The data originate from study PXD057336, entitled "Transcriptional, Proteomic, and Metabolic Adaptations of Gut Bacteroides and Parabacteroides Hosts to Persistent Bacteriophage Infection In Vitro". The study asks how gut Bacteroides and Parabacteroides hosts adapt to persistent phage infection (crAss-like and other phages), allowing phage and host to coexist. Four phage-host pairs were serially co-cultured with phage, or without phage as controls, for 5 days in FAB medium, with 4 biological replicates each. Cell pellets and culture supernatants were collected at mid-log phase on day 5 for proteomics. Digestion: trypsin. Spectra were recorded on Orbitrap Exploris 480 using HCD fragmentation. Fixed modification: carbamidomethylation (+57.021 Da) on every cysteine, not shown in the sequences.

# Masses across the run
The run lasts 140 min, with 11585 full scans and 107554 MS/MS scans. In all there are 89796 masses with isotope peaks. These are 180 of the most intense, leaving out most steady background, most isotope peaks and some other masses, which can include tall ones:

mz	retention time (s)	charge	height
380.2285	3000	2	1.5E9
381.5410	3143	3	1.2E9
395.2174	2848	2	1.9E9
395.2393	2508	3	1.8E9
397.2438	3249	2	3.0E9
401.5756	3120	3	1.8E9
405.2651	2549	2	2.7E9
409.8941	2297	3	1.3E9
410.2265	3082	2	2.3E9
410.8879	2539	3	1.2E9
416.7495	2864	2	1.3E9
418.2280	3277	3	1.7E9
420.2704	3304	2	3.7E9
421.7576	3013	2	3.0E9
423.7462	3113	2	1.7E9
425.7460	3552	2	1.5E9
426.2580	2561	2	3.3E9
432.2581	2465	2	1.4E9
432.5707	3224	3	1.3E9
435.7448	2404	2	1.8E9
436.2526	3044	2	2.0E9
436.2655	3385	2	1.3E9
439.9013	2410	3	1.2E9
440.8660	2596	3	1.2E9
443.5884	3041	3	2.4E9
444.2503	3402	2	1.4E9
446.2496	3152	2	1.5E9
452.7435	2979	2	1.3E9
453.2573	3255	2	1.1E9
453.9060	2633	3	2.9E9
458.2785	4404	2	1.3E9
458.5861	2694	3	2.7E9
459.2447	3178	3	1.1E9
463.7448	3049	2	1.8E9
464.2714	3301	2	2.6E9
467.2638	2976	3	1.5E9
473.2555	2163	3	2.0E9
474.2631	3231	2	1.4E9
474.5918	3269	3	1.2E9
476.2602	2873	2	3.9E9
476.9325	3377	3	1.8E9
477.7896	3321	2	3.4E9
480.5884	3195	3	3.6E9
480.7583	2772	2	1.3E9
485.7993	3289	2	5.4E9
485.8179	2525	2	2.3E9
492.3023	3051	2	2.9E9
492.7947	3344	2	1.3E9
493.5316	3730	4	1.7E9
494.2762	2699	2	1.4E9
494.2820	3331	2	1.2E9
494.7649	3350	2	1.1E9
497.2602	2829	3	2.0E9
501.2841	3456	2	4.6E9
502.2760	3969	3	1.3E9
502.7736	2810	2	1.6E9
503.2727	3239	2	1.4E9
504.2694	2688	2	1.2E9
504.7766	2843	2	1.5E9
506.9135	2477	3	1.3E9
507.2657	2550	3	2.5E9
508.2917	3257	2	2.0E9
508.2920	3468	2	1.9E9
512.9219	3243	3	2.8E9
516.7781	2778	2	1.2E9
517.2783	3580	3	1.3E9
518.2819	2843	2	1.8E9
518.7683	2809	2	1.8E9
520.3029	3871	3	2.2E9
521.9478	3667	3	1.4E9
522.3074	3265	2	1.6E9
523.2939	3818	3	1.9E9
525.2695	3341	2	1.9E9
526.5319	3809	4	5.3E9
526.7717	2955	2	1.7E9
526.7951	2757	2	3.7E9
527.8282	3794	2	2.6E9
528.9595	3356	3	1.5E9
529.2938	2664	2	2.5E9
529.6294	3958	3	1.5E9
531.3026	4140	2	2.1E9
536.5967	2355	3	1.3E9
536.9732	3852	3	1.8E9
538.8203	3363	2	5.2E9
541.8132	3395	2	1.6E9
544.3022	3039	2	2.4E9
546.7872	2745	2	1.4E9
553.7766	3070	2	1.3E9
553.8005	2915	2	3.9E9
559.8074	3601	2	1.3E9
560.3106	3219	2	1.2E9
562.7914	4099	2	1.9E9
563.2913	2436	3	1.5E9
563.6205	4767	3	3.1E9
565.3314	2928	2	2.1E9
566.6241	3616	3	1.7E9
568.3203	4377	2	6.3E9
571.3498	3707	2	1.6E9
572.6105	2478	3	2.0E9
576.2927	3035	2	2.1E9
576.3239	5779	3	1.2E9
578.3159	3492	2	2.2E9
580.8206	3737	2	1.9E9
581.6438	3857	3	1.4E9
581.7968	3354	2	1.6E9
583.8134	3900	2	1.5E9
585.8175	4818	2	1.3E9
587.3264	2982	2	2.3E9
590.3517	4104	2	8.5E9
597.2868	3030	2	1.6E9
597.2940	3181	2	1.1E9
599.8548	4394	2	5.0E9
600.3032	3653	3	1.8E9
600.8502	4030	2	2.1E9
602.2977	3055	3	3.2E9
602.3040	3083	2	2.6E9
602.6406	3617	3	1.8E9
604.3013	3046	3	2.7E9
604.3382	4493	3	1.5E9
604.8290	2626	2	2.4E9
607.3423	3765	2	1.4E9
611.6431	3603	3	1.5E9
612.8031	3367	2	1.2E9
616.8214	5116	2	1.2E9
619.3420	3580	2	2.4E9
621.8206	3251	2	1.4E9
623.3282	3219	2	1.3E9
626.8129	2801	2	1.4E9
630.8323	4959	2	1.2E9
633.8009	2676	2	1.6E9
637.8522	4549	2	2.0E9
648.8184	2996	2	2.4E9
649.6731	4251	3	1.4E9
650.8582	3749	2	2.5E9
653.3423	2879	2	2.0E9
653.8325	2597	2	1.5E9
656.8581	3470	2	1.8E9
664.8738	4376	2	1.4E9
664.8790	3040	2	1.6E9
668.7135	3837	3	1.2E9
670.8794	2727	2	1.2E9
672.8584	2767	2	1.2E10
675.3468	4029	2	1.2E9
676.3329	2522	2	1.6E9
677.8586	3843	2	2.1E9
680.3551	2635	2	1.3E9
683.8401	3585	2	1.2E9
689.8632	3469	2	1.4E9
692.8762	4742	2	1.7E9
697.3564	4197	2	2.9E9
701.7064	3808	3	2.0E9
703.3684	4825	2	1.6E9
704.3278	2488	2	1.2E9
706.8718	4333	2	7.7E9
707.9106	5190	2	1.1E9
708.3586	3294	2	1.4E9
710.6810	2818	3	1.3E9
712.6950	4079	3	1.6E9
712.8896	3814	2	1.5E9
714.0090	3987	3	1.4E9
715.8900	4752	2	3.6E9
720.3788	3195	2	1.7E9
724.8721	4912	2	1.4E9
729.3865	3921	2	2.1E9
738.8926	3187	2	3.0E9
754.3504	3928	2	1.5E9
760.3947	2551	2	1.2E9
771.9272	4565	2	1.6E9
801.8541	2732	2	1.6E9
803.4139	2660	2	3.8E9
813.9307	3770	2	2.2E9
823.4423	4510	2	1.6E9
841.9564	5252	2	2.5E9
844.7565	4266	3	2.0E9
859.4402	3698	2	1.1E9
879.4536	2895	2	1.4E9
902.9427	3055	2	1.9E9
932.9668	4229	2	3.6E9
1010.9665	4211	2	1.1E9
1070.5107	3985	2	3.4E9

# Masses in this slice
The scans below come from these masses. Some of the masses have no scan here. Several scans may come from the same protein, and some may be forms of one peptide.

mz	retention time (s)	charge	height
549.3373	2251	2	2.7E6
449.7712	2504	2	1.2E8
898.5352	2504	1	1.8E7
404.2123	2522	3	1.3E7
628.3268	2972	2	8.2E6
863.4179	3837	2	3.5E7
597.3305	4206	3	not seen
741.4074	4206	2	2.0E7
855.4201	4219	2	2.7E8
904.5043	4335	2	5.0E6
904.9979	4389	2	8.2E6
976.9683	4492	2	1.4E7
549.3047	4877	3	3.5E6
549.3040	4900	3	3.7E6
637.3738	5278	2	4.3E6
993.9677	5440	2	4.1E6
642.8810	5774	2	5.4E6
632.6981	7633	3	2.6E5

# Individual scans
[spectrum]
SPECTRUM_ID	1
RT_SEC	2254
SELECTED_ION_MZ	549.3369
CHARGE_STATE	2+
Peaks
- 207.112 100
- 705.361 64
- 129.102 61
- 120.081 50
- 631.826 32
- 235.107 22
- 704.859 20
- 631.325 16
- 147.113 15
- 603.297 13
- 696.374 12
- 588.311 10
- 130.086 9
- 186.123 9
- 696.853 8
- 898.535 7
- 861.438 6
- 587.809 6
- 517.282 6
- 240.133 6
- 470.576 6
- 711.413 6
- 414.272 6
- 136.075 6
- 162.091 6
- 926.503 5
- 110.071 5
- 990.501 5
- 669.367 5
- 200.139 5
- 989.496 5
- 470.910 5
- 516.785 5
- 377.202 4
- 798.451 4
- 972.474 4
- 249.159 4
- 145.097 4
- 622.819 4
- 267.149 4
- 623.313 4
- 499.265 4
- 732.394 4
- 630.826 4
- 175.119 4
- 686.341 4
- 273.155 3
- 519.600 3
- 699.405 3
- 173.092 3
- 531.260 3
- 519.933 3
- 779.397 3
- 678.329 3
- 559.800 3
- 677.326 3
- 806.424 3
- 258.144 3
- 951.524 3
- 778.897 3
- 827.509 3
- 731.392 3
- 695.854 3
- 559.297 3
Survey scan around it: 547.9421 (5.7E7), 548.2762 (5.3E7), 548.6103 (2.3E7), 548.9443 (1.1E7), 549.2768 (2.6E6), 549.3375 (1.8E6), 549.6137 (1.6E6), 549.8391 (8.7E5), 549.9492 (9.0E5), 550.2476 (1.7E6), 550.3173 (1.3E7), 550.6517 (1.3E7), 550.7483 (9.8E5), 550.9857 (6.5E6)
Candidate peptides:
  AKAKDGIPGLK (highly likely, 90%)
Fragment annotation:
y1-H2O	129.102
y1-NH3	130.086
y1	147.113
b2	200.139
y4	414.272
y7	699.405
y9	898.535

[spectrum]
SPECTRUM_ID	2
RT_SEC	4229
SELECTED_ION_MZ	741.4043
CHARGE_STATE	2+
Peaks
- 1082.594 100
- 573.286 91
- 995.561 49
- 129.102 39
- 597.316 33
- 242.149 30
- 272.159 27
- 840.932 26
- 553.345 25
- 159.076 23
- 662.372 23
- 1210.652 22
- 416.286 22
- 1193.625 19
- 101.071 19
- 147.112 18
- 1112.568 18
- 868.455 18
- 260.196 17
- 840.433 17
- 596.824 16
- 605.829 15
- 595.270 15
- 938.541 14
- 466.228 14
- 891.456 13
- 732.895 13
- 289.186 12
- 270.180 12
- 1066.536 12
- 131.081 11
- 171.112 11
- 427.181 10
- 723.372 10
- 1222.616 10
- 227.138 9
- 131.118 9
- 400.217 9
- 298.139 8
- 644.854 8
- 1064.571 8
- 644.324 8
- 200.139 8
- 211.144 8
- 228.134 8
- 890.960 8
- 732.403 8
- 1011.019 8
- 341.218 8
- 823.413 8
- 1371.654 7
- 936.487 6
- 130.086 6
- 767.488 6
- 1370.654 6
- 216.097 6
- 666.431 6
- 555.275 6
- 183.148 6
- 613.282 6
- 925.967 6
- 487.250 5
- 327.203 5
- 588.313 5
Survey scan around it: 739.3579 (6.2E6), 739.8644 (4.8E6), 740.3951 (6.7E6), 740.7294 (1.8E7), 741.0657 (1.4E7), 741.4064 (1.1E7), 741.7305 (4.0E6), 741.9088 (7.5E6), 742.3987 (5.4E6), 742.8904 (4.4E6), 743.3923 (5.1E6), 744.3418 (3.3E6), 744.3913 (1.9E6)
Candidate peptides:
  SALQSGGNTLHGVLK (about even, 50%)
  SALQSGGNTIHGVLK (about even, 50%)
The sequence fits with Ile and with Leu.
Fragment annotation for the first candidate:
immonium Q	101.071
y1-H2O	129.102
y1-NH3	130.086
a2	131.081
y1	147.112
b2	159.076
int QS	216.097
int LQ	242.149
y2	260.196
int GVL	270.180
b3	272.159
b4	400.217
y4	416.286
b5	487.250
y5	553.345
y12-H2O++	596.824
y12-NH3++	597.316
y12++	605.829
y13++	662.372
y6	666.431
precursor-H2O++	732.403
precursor-NH3++	732.895
y9	938.541
y10	995.561
b11	1066.536
y11	1082.594
y12-NH3	1193.625
y12	1210.652
b13	1222.616

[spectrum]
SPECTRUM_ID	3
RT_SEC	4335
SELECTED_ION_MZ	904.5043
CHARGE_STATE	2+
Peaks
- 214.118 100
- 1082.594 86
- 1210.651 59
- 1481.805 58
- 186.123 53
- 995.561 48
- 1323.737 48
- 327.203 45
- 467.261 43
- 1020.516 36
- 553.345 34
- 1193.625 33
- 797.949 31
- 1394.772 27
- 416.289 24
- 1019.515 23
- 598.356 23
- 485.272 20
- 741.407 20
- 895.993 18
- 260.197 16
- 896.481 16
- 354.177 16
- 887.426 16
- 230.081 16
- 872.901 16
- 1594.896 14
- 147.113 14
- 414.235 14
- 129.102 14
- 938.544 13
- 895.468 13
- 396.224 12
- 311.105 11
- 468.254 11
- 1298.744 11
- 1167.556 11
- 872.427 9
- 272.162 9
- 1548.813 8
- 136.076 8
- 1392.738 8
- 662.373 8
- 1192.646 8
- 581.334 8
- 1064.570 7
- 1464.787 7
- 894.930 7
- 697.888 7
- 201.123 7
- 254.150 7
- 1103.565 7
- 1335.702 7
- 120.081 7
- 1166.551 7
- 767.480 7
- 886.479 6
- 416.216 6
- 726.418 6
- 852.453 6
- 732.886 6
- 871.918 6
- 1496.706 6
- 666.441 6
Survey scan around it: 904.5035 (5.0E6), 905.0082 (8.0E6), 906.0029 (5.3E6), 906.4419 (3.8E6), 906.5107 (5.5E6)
Candidate peptides:
  NVISALQSGGNTLHGVLK (about even, 50%)
  NVISALQSGGNTIHGVLK (about even, 50%)
The sequence fits with Ile and with Leu.
Fragment annotation for the first candidate:
y1-H2O	129.102
y1	147.113
a2	186.123
int IS	201.123
b2	214.118
int ISA-H2O	254.150
y2	260.197
int ISA	272.162
b3	327.203
b4-H2O	396.224
b4	414.235
y4	416.289
b5-H2O	467.261
b5	485.272
y5	553.345
b6-NH3	581.334
b6	598.356
y13++	662.373
y14++	697.888
b7	726.418
y15-NH3++	732.886
y15++	741.407
y7	767.480
y16++	797.949
b9-H2O	852.453
precursor-NH3++	895.993
y9	938.544
y10	995.561
y11	1082.594
y12-H2O	1192.646
y12-NH3	1193.625
y12	1210.651
y13	1323.737
b14	1392.738
y14	1394.772
y15-NH3	1464.787
y15	1481.805
b16	1548.813
y16	1594.896

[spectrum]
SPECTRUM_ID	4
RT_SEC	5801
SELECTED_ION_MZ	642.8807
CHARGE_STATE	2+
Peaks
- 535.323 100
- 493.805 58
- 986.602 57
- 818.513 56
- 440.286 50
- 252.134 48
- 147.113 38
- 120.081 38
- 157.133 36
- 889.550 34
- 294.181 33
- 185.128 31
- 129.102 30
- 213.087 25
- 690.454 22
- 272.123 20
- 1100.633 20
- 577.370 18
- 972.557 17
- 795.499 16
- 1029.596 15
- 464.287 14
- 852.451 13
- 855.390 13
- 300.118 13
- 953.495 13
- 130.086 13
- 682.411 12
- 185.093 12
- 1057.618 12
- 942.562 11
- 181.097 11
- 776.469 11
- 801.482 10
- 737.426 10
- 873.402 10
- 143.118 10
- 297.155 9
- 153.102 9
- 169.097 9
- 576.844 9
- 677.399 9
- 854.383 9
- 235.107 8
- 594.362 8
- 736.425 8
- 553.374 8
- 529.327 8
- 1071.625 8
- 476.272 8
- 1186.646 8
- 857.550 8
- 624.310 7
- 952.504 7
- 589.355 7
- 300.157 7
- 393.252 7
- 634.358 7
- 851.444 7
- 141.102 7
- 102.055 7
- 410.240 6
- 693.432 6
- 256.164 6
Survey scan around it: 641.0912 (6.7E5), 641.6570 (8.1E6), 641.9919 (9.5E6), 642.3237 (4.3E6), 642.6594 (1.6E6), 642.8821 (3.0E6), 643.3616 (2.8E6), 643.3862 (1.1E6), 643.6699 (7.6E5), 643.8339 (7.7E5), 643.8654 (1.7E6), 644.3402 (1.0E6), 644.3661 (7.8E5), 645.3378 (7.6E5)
Candidate peptides:
  ALASFLELPPVK (almost certain, 99%)
Fragment annotation:
immonium E	102.055
immonium F	120.081
y1-H2O	129.102
y1-NH3	130.086
y1	147.113
a2	157.133
b2	185.128
b3	256.164
int PPV	294.181
y4	440.286
y5	553.374
y6	682.411
y7	795.499
y8	942.562
y9	1029.596
y10	1100.633
Probably mixed in: EGEVKDVDVTDFIESLK/3 at m/z 641.66, with y4 476.272, y5 589.355, y6 736.425, y7 851.444

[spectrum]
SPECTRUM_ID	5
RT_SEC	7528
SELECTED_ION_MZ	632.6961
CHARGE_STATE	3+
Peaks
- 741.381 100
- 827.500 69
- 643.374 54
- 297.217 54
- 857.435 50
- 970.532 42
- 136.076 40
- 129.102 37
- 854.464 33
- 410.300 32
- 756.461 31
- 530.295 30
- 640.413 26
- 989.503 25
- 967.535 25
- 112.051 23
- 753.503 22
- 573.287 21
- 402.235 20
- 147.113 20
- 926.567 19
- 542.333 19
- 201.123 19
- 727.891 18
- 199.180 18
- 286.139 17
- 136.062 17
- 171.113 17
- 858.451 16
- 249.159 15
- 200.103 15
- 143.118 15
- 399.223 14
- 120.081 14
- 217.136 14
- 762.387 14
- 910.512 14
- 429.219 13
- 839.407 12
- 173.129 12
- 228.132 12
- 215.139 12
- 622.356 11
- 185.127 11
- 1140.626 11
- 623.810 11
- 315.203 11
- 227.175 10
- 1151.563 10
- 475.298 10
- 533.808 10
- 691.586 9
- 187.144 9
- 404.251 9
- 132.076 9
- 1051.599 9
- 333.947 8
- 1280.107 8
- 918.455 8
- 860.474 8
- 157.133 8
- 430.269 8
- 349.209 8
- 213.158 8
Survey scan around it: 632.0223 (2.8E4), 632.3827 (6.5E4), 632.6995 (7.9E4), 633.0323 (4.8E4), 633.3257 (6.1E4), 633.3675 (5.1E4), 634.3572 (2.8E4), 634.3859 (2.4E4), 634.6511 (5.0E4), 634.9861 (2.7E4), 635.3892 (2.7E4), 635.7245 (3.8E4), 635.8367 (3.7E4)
Candidate peptides:
  SKNEVIADIVALLQSPAK (almost certain, 99%)
Fragment annotation:
y1-H2O	129.102
y1	147.113
y2-NH3	201.123
y3	315.203
int VIAD	399.223
y4	402.235
b8++	429.219
y5	530.295
y6	643.374
y7	756.461
y8	827.500
b8	857.435
y9	926.567
b11	1140.626

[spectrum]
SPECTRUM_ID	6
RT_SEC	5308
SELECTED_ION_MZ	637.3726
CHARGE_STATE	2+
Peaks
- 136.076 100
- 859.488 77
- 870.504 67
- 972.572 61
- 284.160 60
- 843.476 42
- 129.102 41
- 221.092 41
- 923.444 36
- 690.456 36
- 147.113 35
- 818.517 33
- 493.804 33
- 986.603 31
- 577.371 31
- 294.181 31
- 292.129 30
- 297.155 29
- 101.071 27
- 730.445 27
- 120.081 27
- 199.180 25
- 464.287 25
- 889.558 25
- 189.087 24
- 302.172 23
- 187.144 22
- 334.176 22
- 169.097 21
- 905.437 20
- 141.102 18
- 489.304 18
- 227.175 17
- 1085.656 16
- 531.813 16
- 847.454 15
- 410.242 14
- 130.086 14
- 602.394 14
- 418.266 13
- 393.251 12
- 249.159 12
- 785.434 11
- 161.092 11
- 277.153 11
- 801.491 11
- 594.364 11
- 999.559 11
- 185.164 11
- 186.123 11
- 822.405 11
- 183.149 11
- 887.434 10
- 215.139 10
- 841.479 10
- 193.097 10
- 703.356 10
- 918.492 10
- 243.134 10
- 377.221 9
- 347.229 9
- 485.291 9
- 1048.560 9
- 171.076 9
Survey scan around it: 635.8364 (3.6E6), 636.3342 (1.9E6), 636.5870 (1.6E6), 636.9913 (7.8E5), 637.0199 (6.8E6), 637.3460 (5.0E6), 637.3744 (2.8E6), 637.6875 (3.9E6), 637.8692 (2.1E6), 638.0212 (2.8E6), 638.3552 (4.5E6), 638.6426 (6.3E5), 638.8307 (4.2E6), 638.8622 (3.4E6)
Candidate peptides:
  STIIEQIAATVK (almost certain, 99%)
Fragment annotation:
immonium Q	101.071
y1-H2O	129.102
y1-NH3	130.086
y1	147.113
a2	161.092
b2-H2O	171.076
b2	189.087
b3-H2O	284.160
b3	302.172
y3	347.229
y4	418.266
y5	489.304
y7	730.445
b7	785.434
y8-H2O	841.479
y8	859.488
y9	972.572
y10	1085.656
Probably mixed in: YGLGSKDTTPAQIIAVFK/3 at m/z 637.02, with b2 221.092, y2 294.181, b3 334.176, y3 393.251, y4 464.287, y5 577.371, y6 690.456, y7 818.517, b9 923.444, y9 986.603

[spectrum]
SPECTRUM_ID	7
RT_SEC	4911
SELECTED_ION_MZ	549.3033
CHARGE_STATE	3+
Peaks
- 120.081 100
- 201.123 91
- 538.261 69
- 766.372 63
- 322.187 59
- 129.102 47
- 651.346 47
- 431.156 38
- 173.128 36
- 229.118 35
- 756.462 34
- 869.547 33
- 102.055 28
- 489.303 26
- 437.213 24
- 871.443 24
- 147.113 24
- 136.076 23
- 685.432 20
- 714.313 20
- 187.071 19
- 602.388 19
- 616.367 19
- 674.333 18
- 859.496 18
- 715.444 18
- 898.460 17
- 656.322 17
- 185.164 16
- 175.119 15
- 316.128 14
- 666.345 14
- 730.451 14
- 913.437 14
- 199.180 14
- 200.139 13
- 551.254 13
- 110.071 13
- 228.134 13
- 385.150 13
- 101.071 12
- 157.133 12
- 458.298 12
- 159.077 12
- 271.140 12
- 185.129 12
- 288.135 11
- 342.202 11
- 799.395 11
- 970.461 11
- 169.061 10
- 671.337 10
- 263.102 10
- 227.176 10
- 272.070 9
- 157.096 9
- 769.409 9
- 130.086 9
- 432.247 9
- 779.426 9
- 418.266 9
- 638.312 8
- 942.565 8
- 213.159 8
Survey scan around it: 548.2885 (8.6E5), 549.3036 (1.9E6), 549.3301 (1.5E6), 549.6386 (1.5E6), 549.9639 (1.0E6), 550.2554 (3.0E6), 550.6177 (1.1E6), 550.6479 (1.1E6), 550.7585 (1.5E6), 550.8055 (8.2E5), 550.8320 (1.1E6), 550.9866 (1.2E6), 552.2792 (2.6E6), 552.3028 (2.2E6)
Relative to scan 6, the neutral mass is about 372.16 Da heavier. Shared peaks include scan 6's y1, y4, y5, y7 and y8. Shifted by that mass: scan 6's b3 to 674.333 (b6 here).
Candidate peptides:
  EDKSTIIEQIAATVK (almost certain, 99%)
Fragment annotation:
immonium Q	101.071
a1	102.055
y1-H2O	129.102
y1-NH3	130.086
y1	147.113
y4-NH3++	201.123
y4	418.266
y5	489.303
y6	602.388
b6-H2O	656.322
b6	674.333
y7	730.451
b7-H2O	769.409
y8	859.496
b8-H2O	898.460
Probably mixed in: EGFDLTDFR/2 at m/z 550.26, with y1 175.119, b2 187.071, y2 322.187, y3 437.213, y4 538.261, y5 651.346, y6 766.372, y7 913.437, y8 970.461

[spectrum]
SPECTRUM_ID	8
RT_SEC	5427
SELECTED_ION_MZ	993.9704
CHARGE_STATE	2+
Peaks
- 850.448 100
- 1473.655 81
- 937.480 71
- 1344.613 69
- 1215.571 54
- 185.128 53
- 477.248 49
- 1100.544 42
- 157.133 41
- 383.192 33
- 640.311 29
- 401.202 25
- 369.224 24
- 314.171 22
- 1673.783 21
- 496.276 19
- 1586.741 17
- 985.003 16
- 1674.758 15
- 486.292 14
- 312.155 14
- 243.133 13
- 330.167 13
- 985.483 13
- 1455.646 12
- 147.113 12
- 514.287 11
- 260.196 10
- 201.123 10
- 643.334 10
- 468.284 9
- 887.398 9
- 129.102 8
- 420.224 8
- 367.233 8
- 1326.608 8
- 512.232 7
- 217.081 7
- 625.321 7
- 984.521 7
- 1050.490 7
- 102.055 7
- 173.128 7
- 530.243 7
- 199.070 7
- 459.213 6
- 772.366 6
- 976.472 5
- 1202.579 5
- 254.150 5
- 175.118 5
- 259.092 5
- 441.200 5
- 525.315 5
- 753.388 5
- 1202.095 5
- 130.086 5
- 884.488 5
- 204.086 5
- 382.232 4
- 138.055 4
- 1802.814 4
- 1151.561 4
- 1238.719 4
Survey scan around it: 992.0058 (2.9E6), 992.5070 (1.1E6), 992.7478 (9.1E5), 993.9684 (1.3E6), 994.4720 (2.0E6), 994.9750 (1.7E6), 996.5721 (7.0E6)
Candidate peptides:
  ALESLEEDYSPLYGCLK (almost certain, 99%)
Fragment annotation:
immonium E	102.055
y1-H2O	129.102
y1-NH3	130.086
y1	147.113
a2	157.133
int SL-CO	173.128
b2	185.128
int ES-H2O	199.070
int SL	201.123
int ES	217.081
int LE	243.133
int EE	259.092
y2	260.196
int LES-H2O	312.155
b3	314.171
int LES	330.167
b4-H2O	383.192
b4	401.202
y3	420.224
y4	477.248
a5	486.292
b5-H2O	496.276
b5	514.287
b6-H2O	625.321
y5	640.311
b6	643.334
y6	753.388
b7	772.366
y7	850.448
b8	887.398
y8	937.480
y9	1100.544
y10	1215.571
y11-H2O	1326.608
y11	1344.613
y12-H2O	1455.646
y12	1473.655
y13	1586.741
y14	1673.783
y15	1802.814

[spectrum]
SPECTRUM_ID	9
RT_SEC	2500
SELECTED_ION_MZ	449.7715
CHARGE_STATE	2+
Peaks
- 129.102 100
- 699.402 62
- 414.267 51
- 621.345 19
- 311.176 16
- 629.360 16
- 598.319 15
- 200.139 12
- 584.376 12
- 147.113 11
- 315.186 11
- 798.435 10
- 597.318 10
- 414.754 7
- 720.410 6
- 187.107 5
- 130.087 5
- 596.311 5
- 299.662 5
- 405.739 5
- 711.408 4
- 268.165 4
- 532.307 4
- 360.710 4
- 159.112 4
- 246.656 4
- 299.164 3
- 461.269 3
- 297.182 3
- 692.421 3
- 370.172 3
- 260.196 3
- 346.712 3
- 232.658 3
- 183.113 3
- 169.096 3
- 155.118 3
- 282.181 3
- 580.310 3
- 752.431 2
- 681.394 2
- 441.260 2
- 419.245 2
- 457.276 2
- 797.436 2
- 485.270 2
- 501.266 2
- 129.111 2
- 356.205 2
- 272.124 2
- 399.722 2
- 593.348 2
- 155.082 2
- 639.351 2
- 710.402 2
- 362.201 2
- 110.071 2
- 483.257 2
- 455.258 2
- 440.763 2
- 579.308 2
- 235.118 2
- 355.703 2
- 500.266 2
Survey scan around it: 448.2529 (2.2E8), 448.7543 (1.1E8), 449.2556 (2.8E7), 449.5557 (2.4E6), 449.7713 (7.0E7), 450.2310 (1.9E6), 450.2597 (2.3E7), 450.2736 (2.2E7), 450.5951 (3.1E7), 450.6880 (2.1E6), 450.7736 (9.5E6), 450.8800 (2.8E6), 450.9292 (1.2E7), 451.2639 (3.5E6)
Compared with scan 1, this peptide measures about 199.13 Da lighter. Shared peaks include that scan's b2, y1, y4 and y7.
Candidate peptides:
  AKDGIPGLK (almost certain, 99%)
Fragment annotation:
y1-H2O	129.102
y1-NH3	130.087
y1	147.113
int PG	155.082
b2-NH3	183.113
b2	200.139
y2	260.196
int GIP	268.165
y8-NH3++	405.739
y4	414.267
precursor-H2O++	440.763
precursor-NH3++	441.260
a5	457.276
b5	485.270
y6	584.376
b7	639.351
y7-H2O	681.394
y7	699.402
b8	752.431
Probably mixed in: HRVVEVPASNLK/3 at m/z 450.26, with y4 461.269, y5 532.307, b5 621.345, y6 629.360, b6 720.410

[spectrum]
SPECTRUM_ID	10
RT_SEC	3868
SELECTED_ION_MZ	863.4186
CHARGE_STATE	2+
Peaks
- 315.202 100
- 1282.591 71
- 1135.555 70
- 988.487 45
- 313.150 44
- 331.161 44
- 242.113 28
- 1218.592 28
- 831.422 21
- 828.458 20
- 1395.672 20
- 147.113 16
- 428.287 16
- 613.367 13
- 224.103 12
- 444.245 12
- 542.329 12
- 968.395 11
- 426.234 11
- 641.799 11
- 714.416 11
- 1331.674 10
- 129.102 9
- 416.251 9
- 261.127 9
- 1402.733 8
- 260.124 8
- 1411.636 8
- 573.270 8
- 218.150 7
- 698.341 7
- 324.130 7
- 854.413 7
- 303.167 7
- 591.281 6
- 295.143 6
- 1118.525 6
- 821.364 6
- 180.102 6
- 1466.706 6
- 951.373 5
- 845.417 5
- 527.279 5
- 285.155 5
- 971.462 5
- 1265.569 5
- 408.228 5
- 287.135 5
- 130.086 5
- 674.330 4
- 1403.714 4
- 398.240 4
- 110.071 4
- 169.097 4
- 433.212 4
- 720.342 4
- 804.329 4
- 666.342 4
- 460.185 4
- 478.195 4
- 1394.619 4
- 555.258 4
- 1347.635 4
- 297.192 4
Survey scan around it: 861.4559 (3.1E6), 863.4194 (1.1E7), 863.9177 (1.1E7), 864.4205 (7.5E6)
Candidate peptides:
  GTTAIM[Oxidation]FCNTANLPAK (almost certain, 99%)
Fragment annotation:
y1-H2O	129.102
y1-NH3	130.086
y1	147.113
int PA	169.097
y2	218.150
b3-H2O	242.113
b3	260.124
int IM[Oxidation]	261.127
int NTA	287.135
y3-H2O	297.192
a4	303.167
b4-H2O	313.150
y3	315.202
b4	331.161
a5	416.251
b5-H2O	426.234
y4	428.287
int TAIM[Oxidation]	433.212
b5	444.245
b6-CH4SO	527.279
y5	542.329
b6-H2O	573.270
b6	591.281
y6	613.367
y11++	641.799
y12-CH4SO++	666.342
y12++	698.341
y7	714.416
b7-H2O	720.342
y8	828.458
precursor-CH4SO++	831.422
precursor-H2O++	854.413
y9-NH3	971.462
y9	988.487
y10-NH3	1118.525
y10	1135.555
y11-CH4SO	1218.592
y11-NH3	1265.569
y11	1282.591
y12-CH4SO	1331.674
b13-CH4SO	1347.635
b13-NH3	1394.619
y12	1395.672
b13	1411.636
y13	1466.706

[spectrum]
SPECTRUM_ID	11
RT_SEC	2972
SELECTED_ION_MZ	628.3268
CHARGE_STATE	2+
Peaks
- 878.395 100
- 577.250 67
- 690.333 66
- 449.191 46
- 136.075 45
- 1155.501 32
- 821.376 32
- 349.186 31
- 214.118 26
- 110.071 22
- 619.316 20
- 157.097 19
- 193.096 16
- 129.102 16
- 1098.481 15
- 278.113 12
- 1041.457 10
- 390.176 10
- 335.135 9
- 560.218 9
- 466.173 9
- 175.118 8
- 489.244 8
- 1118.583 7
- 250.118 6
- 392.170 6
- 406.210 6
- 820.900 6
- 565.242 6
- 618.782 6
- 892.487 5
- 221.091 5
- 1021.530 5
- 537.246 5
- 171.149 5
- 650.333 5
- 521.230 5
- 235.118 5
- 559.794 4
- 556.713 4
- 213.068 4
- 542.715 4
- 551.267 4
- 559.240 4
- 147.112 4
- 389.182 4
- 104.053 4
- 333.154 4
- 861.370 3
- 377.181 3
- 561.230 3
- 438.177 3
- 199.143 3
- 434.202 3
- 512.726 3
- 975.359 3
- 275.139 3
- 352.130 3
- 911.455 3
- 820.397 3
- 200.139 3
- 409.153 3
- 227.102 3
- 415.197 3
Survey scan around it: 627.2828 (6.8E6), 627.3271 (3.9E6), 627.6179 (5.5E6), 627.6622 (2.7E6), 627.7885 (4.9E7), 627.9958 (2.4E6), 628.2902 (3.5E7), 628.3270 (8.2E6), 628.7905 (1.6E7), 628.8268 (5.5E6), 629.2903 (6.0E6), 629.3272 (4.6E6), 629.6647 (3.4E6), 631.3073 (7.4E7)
Candidate peptides:
  HPEYLEAIQR (highly likely, 90%)
Fragment annotation:
immonium H	110.071
immonium Y	136.075
y1	175.118
b2	235.118
y9++	559.794
precursor-H2O++	619.316
y7	892.487
y8	1021.530
y9	1118.583
Probably mixed in: VGGYGMIQGGCR/2 at m/z 627.79, with b2 157.097, b3 214.118, b4 377.181, y3 392.170, b5 434.202, y4 449.191, b6 565.242, y5 577.250, y6 690.333, y7 821.376, y8 878.395, y9 1041.457, y10 1098.481, y11 1155.501

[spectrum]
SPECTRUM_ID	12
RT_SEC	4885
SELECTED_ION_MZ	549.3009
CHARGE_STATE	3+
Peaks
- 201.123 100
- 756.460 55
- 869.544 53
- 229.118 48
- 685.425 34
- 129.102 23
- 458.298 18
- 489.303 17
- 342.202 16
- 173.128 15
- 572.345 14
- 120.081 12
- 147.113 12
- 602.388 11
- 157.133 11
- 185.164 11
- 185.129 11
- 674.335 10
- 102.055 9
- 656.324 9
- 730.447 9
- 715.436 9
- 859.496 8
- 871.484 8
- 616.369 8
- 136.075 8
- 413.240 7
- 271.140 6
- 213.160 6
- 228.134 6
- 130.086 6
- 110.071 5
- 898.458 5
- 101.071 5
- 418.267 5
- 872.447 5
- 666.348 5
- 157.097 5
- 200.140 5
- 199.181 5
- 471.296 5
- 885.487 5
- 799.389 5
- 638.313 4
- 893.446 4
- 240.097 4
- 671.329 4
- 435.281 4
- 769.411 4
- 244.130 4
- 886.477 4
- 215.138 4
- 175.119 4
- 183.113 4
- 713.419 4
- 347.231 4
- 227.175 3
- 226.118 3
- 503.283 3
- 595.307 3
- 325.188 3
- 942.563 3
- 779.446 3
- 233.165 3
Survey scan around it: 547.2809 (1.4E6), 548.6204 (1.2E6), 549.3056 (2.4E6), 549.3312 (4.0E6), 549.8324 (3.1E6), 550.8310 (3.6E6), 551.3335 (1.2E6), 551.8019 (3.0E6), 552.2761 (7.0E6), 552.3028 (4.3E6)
Same precursor as scan 7 and at about the same time. Recurring here: scan 7's b6, y1, y4, y5, y6, y7 and y8.
Candidate peptides:
  EDKSTIIEQIAATVK (highly likely, 90%)
Fragment annotation:
immonium Q	101.071
a1	102.055
y1-H2O	129.102
y1-NH3	130.086
y1	147.113
y4-NH3++	201.123
int AAT-H2O	226.118
int AAT	244.130
y3	347.231
y4	418.267
y5-H2O	471.296
y5	489.303
y6	602.388
b6-H2O	656.324
b6	674.335
y7-NH3	713.419
y7	730.447
b7-H2O	769.411
y8	859.496
b8-H2O	898.458
Probably mixed in: DILALNPTIK/2 at m/z 549.33, with b2 229.118, b3 342.202, b4 413.240, y4 458.298, y5 572.345, y6 685.425, y7 756.460, y8 869.544

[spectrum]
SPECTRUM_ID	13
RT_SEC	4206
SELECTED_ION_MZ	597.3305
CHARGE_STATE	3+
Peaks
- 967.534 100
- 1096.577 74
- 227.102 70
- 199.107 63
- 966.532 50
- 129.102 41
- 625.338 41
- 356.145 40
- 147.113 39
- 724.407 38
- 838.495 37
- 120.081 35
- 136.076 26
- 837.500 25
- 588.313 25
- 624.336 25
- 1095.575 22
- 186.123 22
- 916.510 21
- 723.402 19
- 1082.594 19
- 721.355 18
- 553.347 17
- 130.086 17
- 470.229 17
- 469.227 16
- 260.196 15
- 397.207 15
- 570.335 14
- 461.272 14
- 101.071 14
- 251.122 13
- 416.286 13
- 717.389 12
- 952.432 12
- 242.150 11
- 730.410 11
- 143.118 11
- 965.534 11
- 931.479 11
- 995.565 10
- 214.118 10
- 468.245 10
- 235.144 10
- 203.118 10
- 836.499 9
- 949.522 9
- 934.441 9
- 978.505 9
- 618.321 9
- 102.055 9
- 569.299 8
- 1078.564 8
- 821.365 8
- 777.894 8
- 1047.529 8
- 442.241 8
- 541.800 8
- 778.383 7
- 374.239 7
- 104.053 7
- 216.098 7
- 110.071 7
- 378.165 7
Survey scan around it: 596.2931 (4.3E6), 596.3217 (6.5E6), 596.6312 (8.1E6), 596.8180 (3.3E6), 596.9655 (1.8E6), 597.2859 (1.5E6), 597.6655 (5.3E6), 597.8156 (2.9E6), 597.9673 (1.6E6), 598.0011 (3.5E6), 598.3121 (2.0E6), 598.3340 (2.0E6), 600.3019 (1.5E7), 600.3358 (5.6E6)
Candidate peptides:
  NVIS[Dehydrated]ALQSGGNTLHGVLK (less likely, 15%)
  NVIS[Dehydrated]ALQSGGNTIHGVLK (less likely, 15%)
  none of these (more likely than not, 70%)
The sequence fits with Ile and with Leu.
Fragment annotation for the first candidate:
immonium Q	101.071
immonium H	110.071
y1-H2O	129.102
y1-NH3	130.086
y1	147.113
a2	186.123
b2	214.118
y2	260.196
y4	416.286
y11++	541.800
y5	553.347
y15-H2O++	723.402
y10	995.565
y11	1082.594

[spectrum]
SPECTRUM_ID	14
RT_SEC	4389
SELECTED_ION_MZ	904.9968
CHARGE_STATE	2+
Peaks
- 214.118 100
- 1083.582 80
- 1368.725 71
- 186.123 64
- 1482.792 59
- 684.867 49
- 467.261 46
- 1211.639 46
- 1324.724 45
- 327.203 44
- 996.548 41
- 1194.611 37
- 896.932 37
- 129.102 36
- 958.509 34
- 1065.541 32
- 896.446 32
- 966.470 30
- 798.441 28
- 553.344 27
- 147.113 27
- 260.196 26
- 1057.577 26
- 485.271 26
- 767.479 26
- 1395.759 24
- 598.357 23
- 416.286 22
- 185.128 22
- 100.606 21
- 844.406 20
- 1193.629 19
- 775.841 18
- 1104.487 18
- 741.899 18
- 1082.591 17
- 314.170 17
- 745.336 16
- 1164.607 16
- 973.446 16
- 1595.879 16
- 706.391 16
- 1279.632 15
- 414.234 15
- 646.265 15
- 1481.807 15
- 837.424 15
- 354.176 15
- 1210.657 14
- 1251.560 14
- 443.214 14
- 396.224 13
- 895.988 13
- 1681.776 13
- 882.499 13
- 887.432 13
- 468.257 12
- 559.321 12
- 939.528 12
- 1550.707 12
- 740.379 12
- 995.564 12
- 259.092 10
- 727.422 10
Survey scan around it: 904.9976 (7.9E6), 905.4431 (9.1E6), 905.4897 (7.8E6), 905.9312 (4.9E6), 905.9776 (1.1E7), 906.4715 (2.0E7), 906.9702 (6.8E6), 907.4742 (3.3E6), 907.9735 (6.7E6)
Candidate peptides:
  NVISALQSGGN[Deamidated]TLHGVLK (about even, 50%)
  NVISALQSGGN[Deamidated]TIHGVLK (about even, 50%)
The sequence fits with Ile and with Leu.
Fragment annotation for the first candidate:
y1-H2O	129.102
y1	147.113
int AL	185.128
a2	186.123
b2	214.118
y2	260.196
b3	327.203
b4-H2O	396.224
b4	414.234
y4	416.286
b5-H2O	467.261
b5	485.271
y5	553.344
b6	598.357
y15++	741.899
y7	767.479
y16++	798.441
y8	882.499
precursor-H2O++	895.988
y9	939.528
y10	996.548
y11	1083.582
y12-H2O	1193.629
y12-NH3	1194.611
y12	1211.639
y13	1324.724
y14	1395.759
y15	1482.792
y16	1595.879

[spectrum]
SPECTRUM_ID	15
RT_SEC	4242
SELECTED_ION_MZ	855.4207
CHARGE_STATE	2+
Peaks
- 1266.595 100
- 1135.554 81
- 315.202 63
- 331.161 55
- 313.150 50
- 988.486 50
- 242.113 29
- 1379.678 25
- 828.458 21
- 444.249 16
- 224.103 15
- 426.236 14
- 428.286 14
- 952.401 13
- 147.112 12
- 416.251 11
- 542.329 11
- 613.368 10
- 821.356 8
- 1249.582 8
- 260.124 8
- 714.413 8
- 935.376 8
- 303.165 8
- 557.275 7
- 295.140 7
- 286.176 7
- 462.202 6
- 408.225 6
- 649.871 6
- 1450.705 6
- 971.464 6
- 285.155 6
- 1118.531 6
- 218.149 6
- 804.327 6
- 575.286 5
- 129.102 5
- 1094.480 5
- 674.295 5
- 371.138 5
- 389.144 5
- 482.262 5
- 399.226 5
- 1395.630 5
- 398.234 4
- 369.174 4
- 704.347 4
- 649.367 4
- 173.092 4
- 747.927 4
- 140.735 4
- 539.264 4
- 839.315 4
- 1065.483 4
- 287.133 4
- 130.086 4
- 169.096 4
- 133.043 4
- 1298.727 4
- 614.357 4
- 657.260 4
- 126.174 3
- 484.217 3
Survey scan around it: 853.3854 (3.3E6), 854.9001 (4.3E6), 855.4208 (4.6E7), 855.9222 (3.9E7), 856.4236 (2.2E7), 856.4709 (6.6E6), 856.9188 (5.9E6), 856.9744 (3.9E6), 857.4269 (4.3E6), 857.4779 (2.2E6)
Against scan 10, the neutral mass is about 16.00 Da lighter. Shared peaks include that scan's y3, y4, y5, y6, y7, y8, y9 and y10. Moved by the same mass: scan 10's b6 to 575.286, b13 to 1395.630, y11 to 1266.595, y12 to 1379.678, y13 to 1450.705.
Candidate peptides:
  GTTAIMFCNTANLPAK (almost certain, 99%)
Fragment annotation:
y1-H2O	129.102
y1-NH3	130.086
immonium C(cam)	133.043
y1	147.112
int PA	169.096
int TA	173.092
y2	218.149
b3-H2O	242.113
b3	260.124
int TAI	286.176
int NTA	287.133
a4	303.165
b4-H2O	313.150
y3	315.202
b4	331.161
a5	416.251
b5-H2O	426.236
y4	428.286
b5	444.249
y5	542.329
b6-H2O	557.275
b6	575.286
y6	613.368
b7-H2O	704.347
y7	714.413
y8	828.458
y9-NH3	971.464
y9	988.486
y10-NH3	1118.531
y10	1135.554
y11	1266.595
y12	1379.678
b13	1395.630
y13	1450.705

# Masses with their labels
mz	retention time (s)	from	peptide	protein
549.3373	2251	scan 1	AKAKDGIPGLK	Large ribosomal subunit protein uL10 (A0A412Y7T7)
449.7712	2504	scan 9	AKDGIPGLK	Large ribosomal subunit protein uL10 (A0A412Y7T7)
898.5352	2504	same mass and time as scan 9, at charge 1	AKDGIPGLK	Large ribosomal subunit protein uL10 (A0A412Y7T7)
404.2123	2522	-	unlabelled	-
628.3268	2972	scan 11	HPEYLEAIQR	Uncharacterized protein (A0A6N2VMR5)
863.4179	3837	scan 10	GTTAIM[Oxidation]FCNTANLPAK	Large ribosomal subunit protein uL10 (A0A412Y7T7)
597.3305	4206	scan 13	NVIS[Dehydrated]ALQSGGNTLHGVLK (only a guess)	Large ribosomal subunit protein uL10 (A0A412Y7T7), if the peptide is right
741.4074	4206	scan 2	SALQSGGNTLHGVLK (I or L uncertain)	Large ribosomal subunit protein uL10 (A0A412Y7T7)
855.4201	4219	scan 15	GTTAIMFCNTANLPAK	Large ribosomal subunit protein uL10 (A0A412Y7T7)
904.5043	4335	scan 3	NVISALQSGGNTLHGVLK (I or L uncertain)	Large ribosomal subunit protein uL10 (A0A412Y7T7)
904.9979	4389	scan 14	NVISALQSGGN[Deamidated]TLHGVLK (I or L uncertain)	Large ribosomal subunit protein uL10 (A0A412Y7T7)
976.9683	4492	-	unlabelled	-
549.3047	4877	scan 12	EDKSTIIEQIAATVK	Large ribosomal subunit protein uL10 (A0A412Y7T7)
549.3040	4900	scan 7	EDKSTIIEQIAATVK	Large ribosomal subunit protein uL10 (A0A412Y7T7)
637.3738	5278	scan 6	STIIEQIAATVK	Large ribosomal subunit protein uL10 (A0A412Y7T7)
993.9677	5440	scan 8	ALESLEEDYSPLYGCLK	Large ribosomal subunit protein uL10 (A0A412Y7T7)
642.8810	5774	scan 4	ALASFLELPPVK	Uncharacterized protein (A0A6N2VMR5)
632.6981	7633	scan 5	SKNEVIADIVALLQSPAK	Large ribosomal subunit protein uL10 (A0A412Y7T7)

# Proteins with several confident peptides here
- Scans 1, 2, 3, 5, 6, 7, 8, 9, 10, 12, 14 and 15: 9 peptides of Large ribosomal subunit protein uL10 (DWW10_11915, A0A412Y7T7, Bacteroides intestinalis). These scans cover residues 4-18, 61-93, 97-107 and 130-165 of its 173 residues. Scan 13 may belong here too.
- Scans 4 and 11: 2 peptides of Uncharacterized protein (BILFYP9_02636, A0A6N2VMR5, Bacteroides intestinalis). These scans cover residues 328-337 and 375-386 of its 635 residues.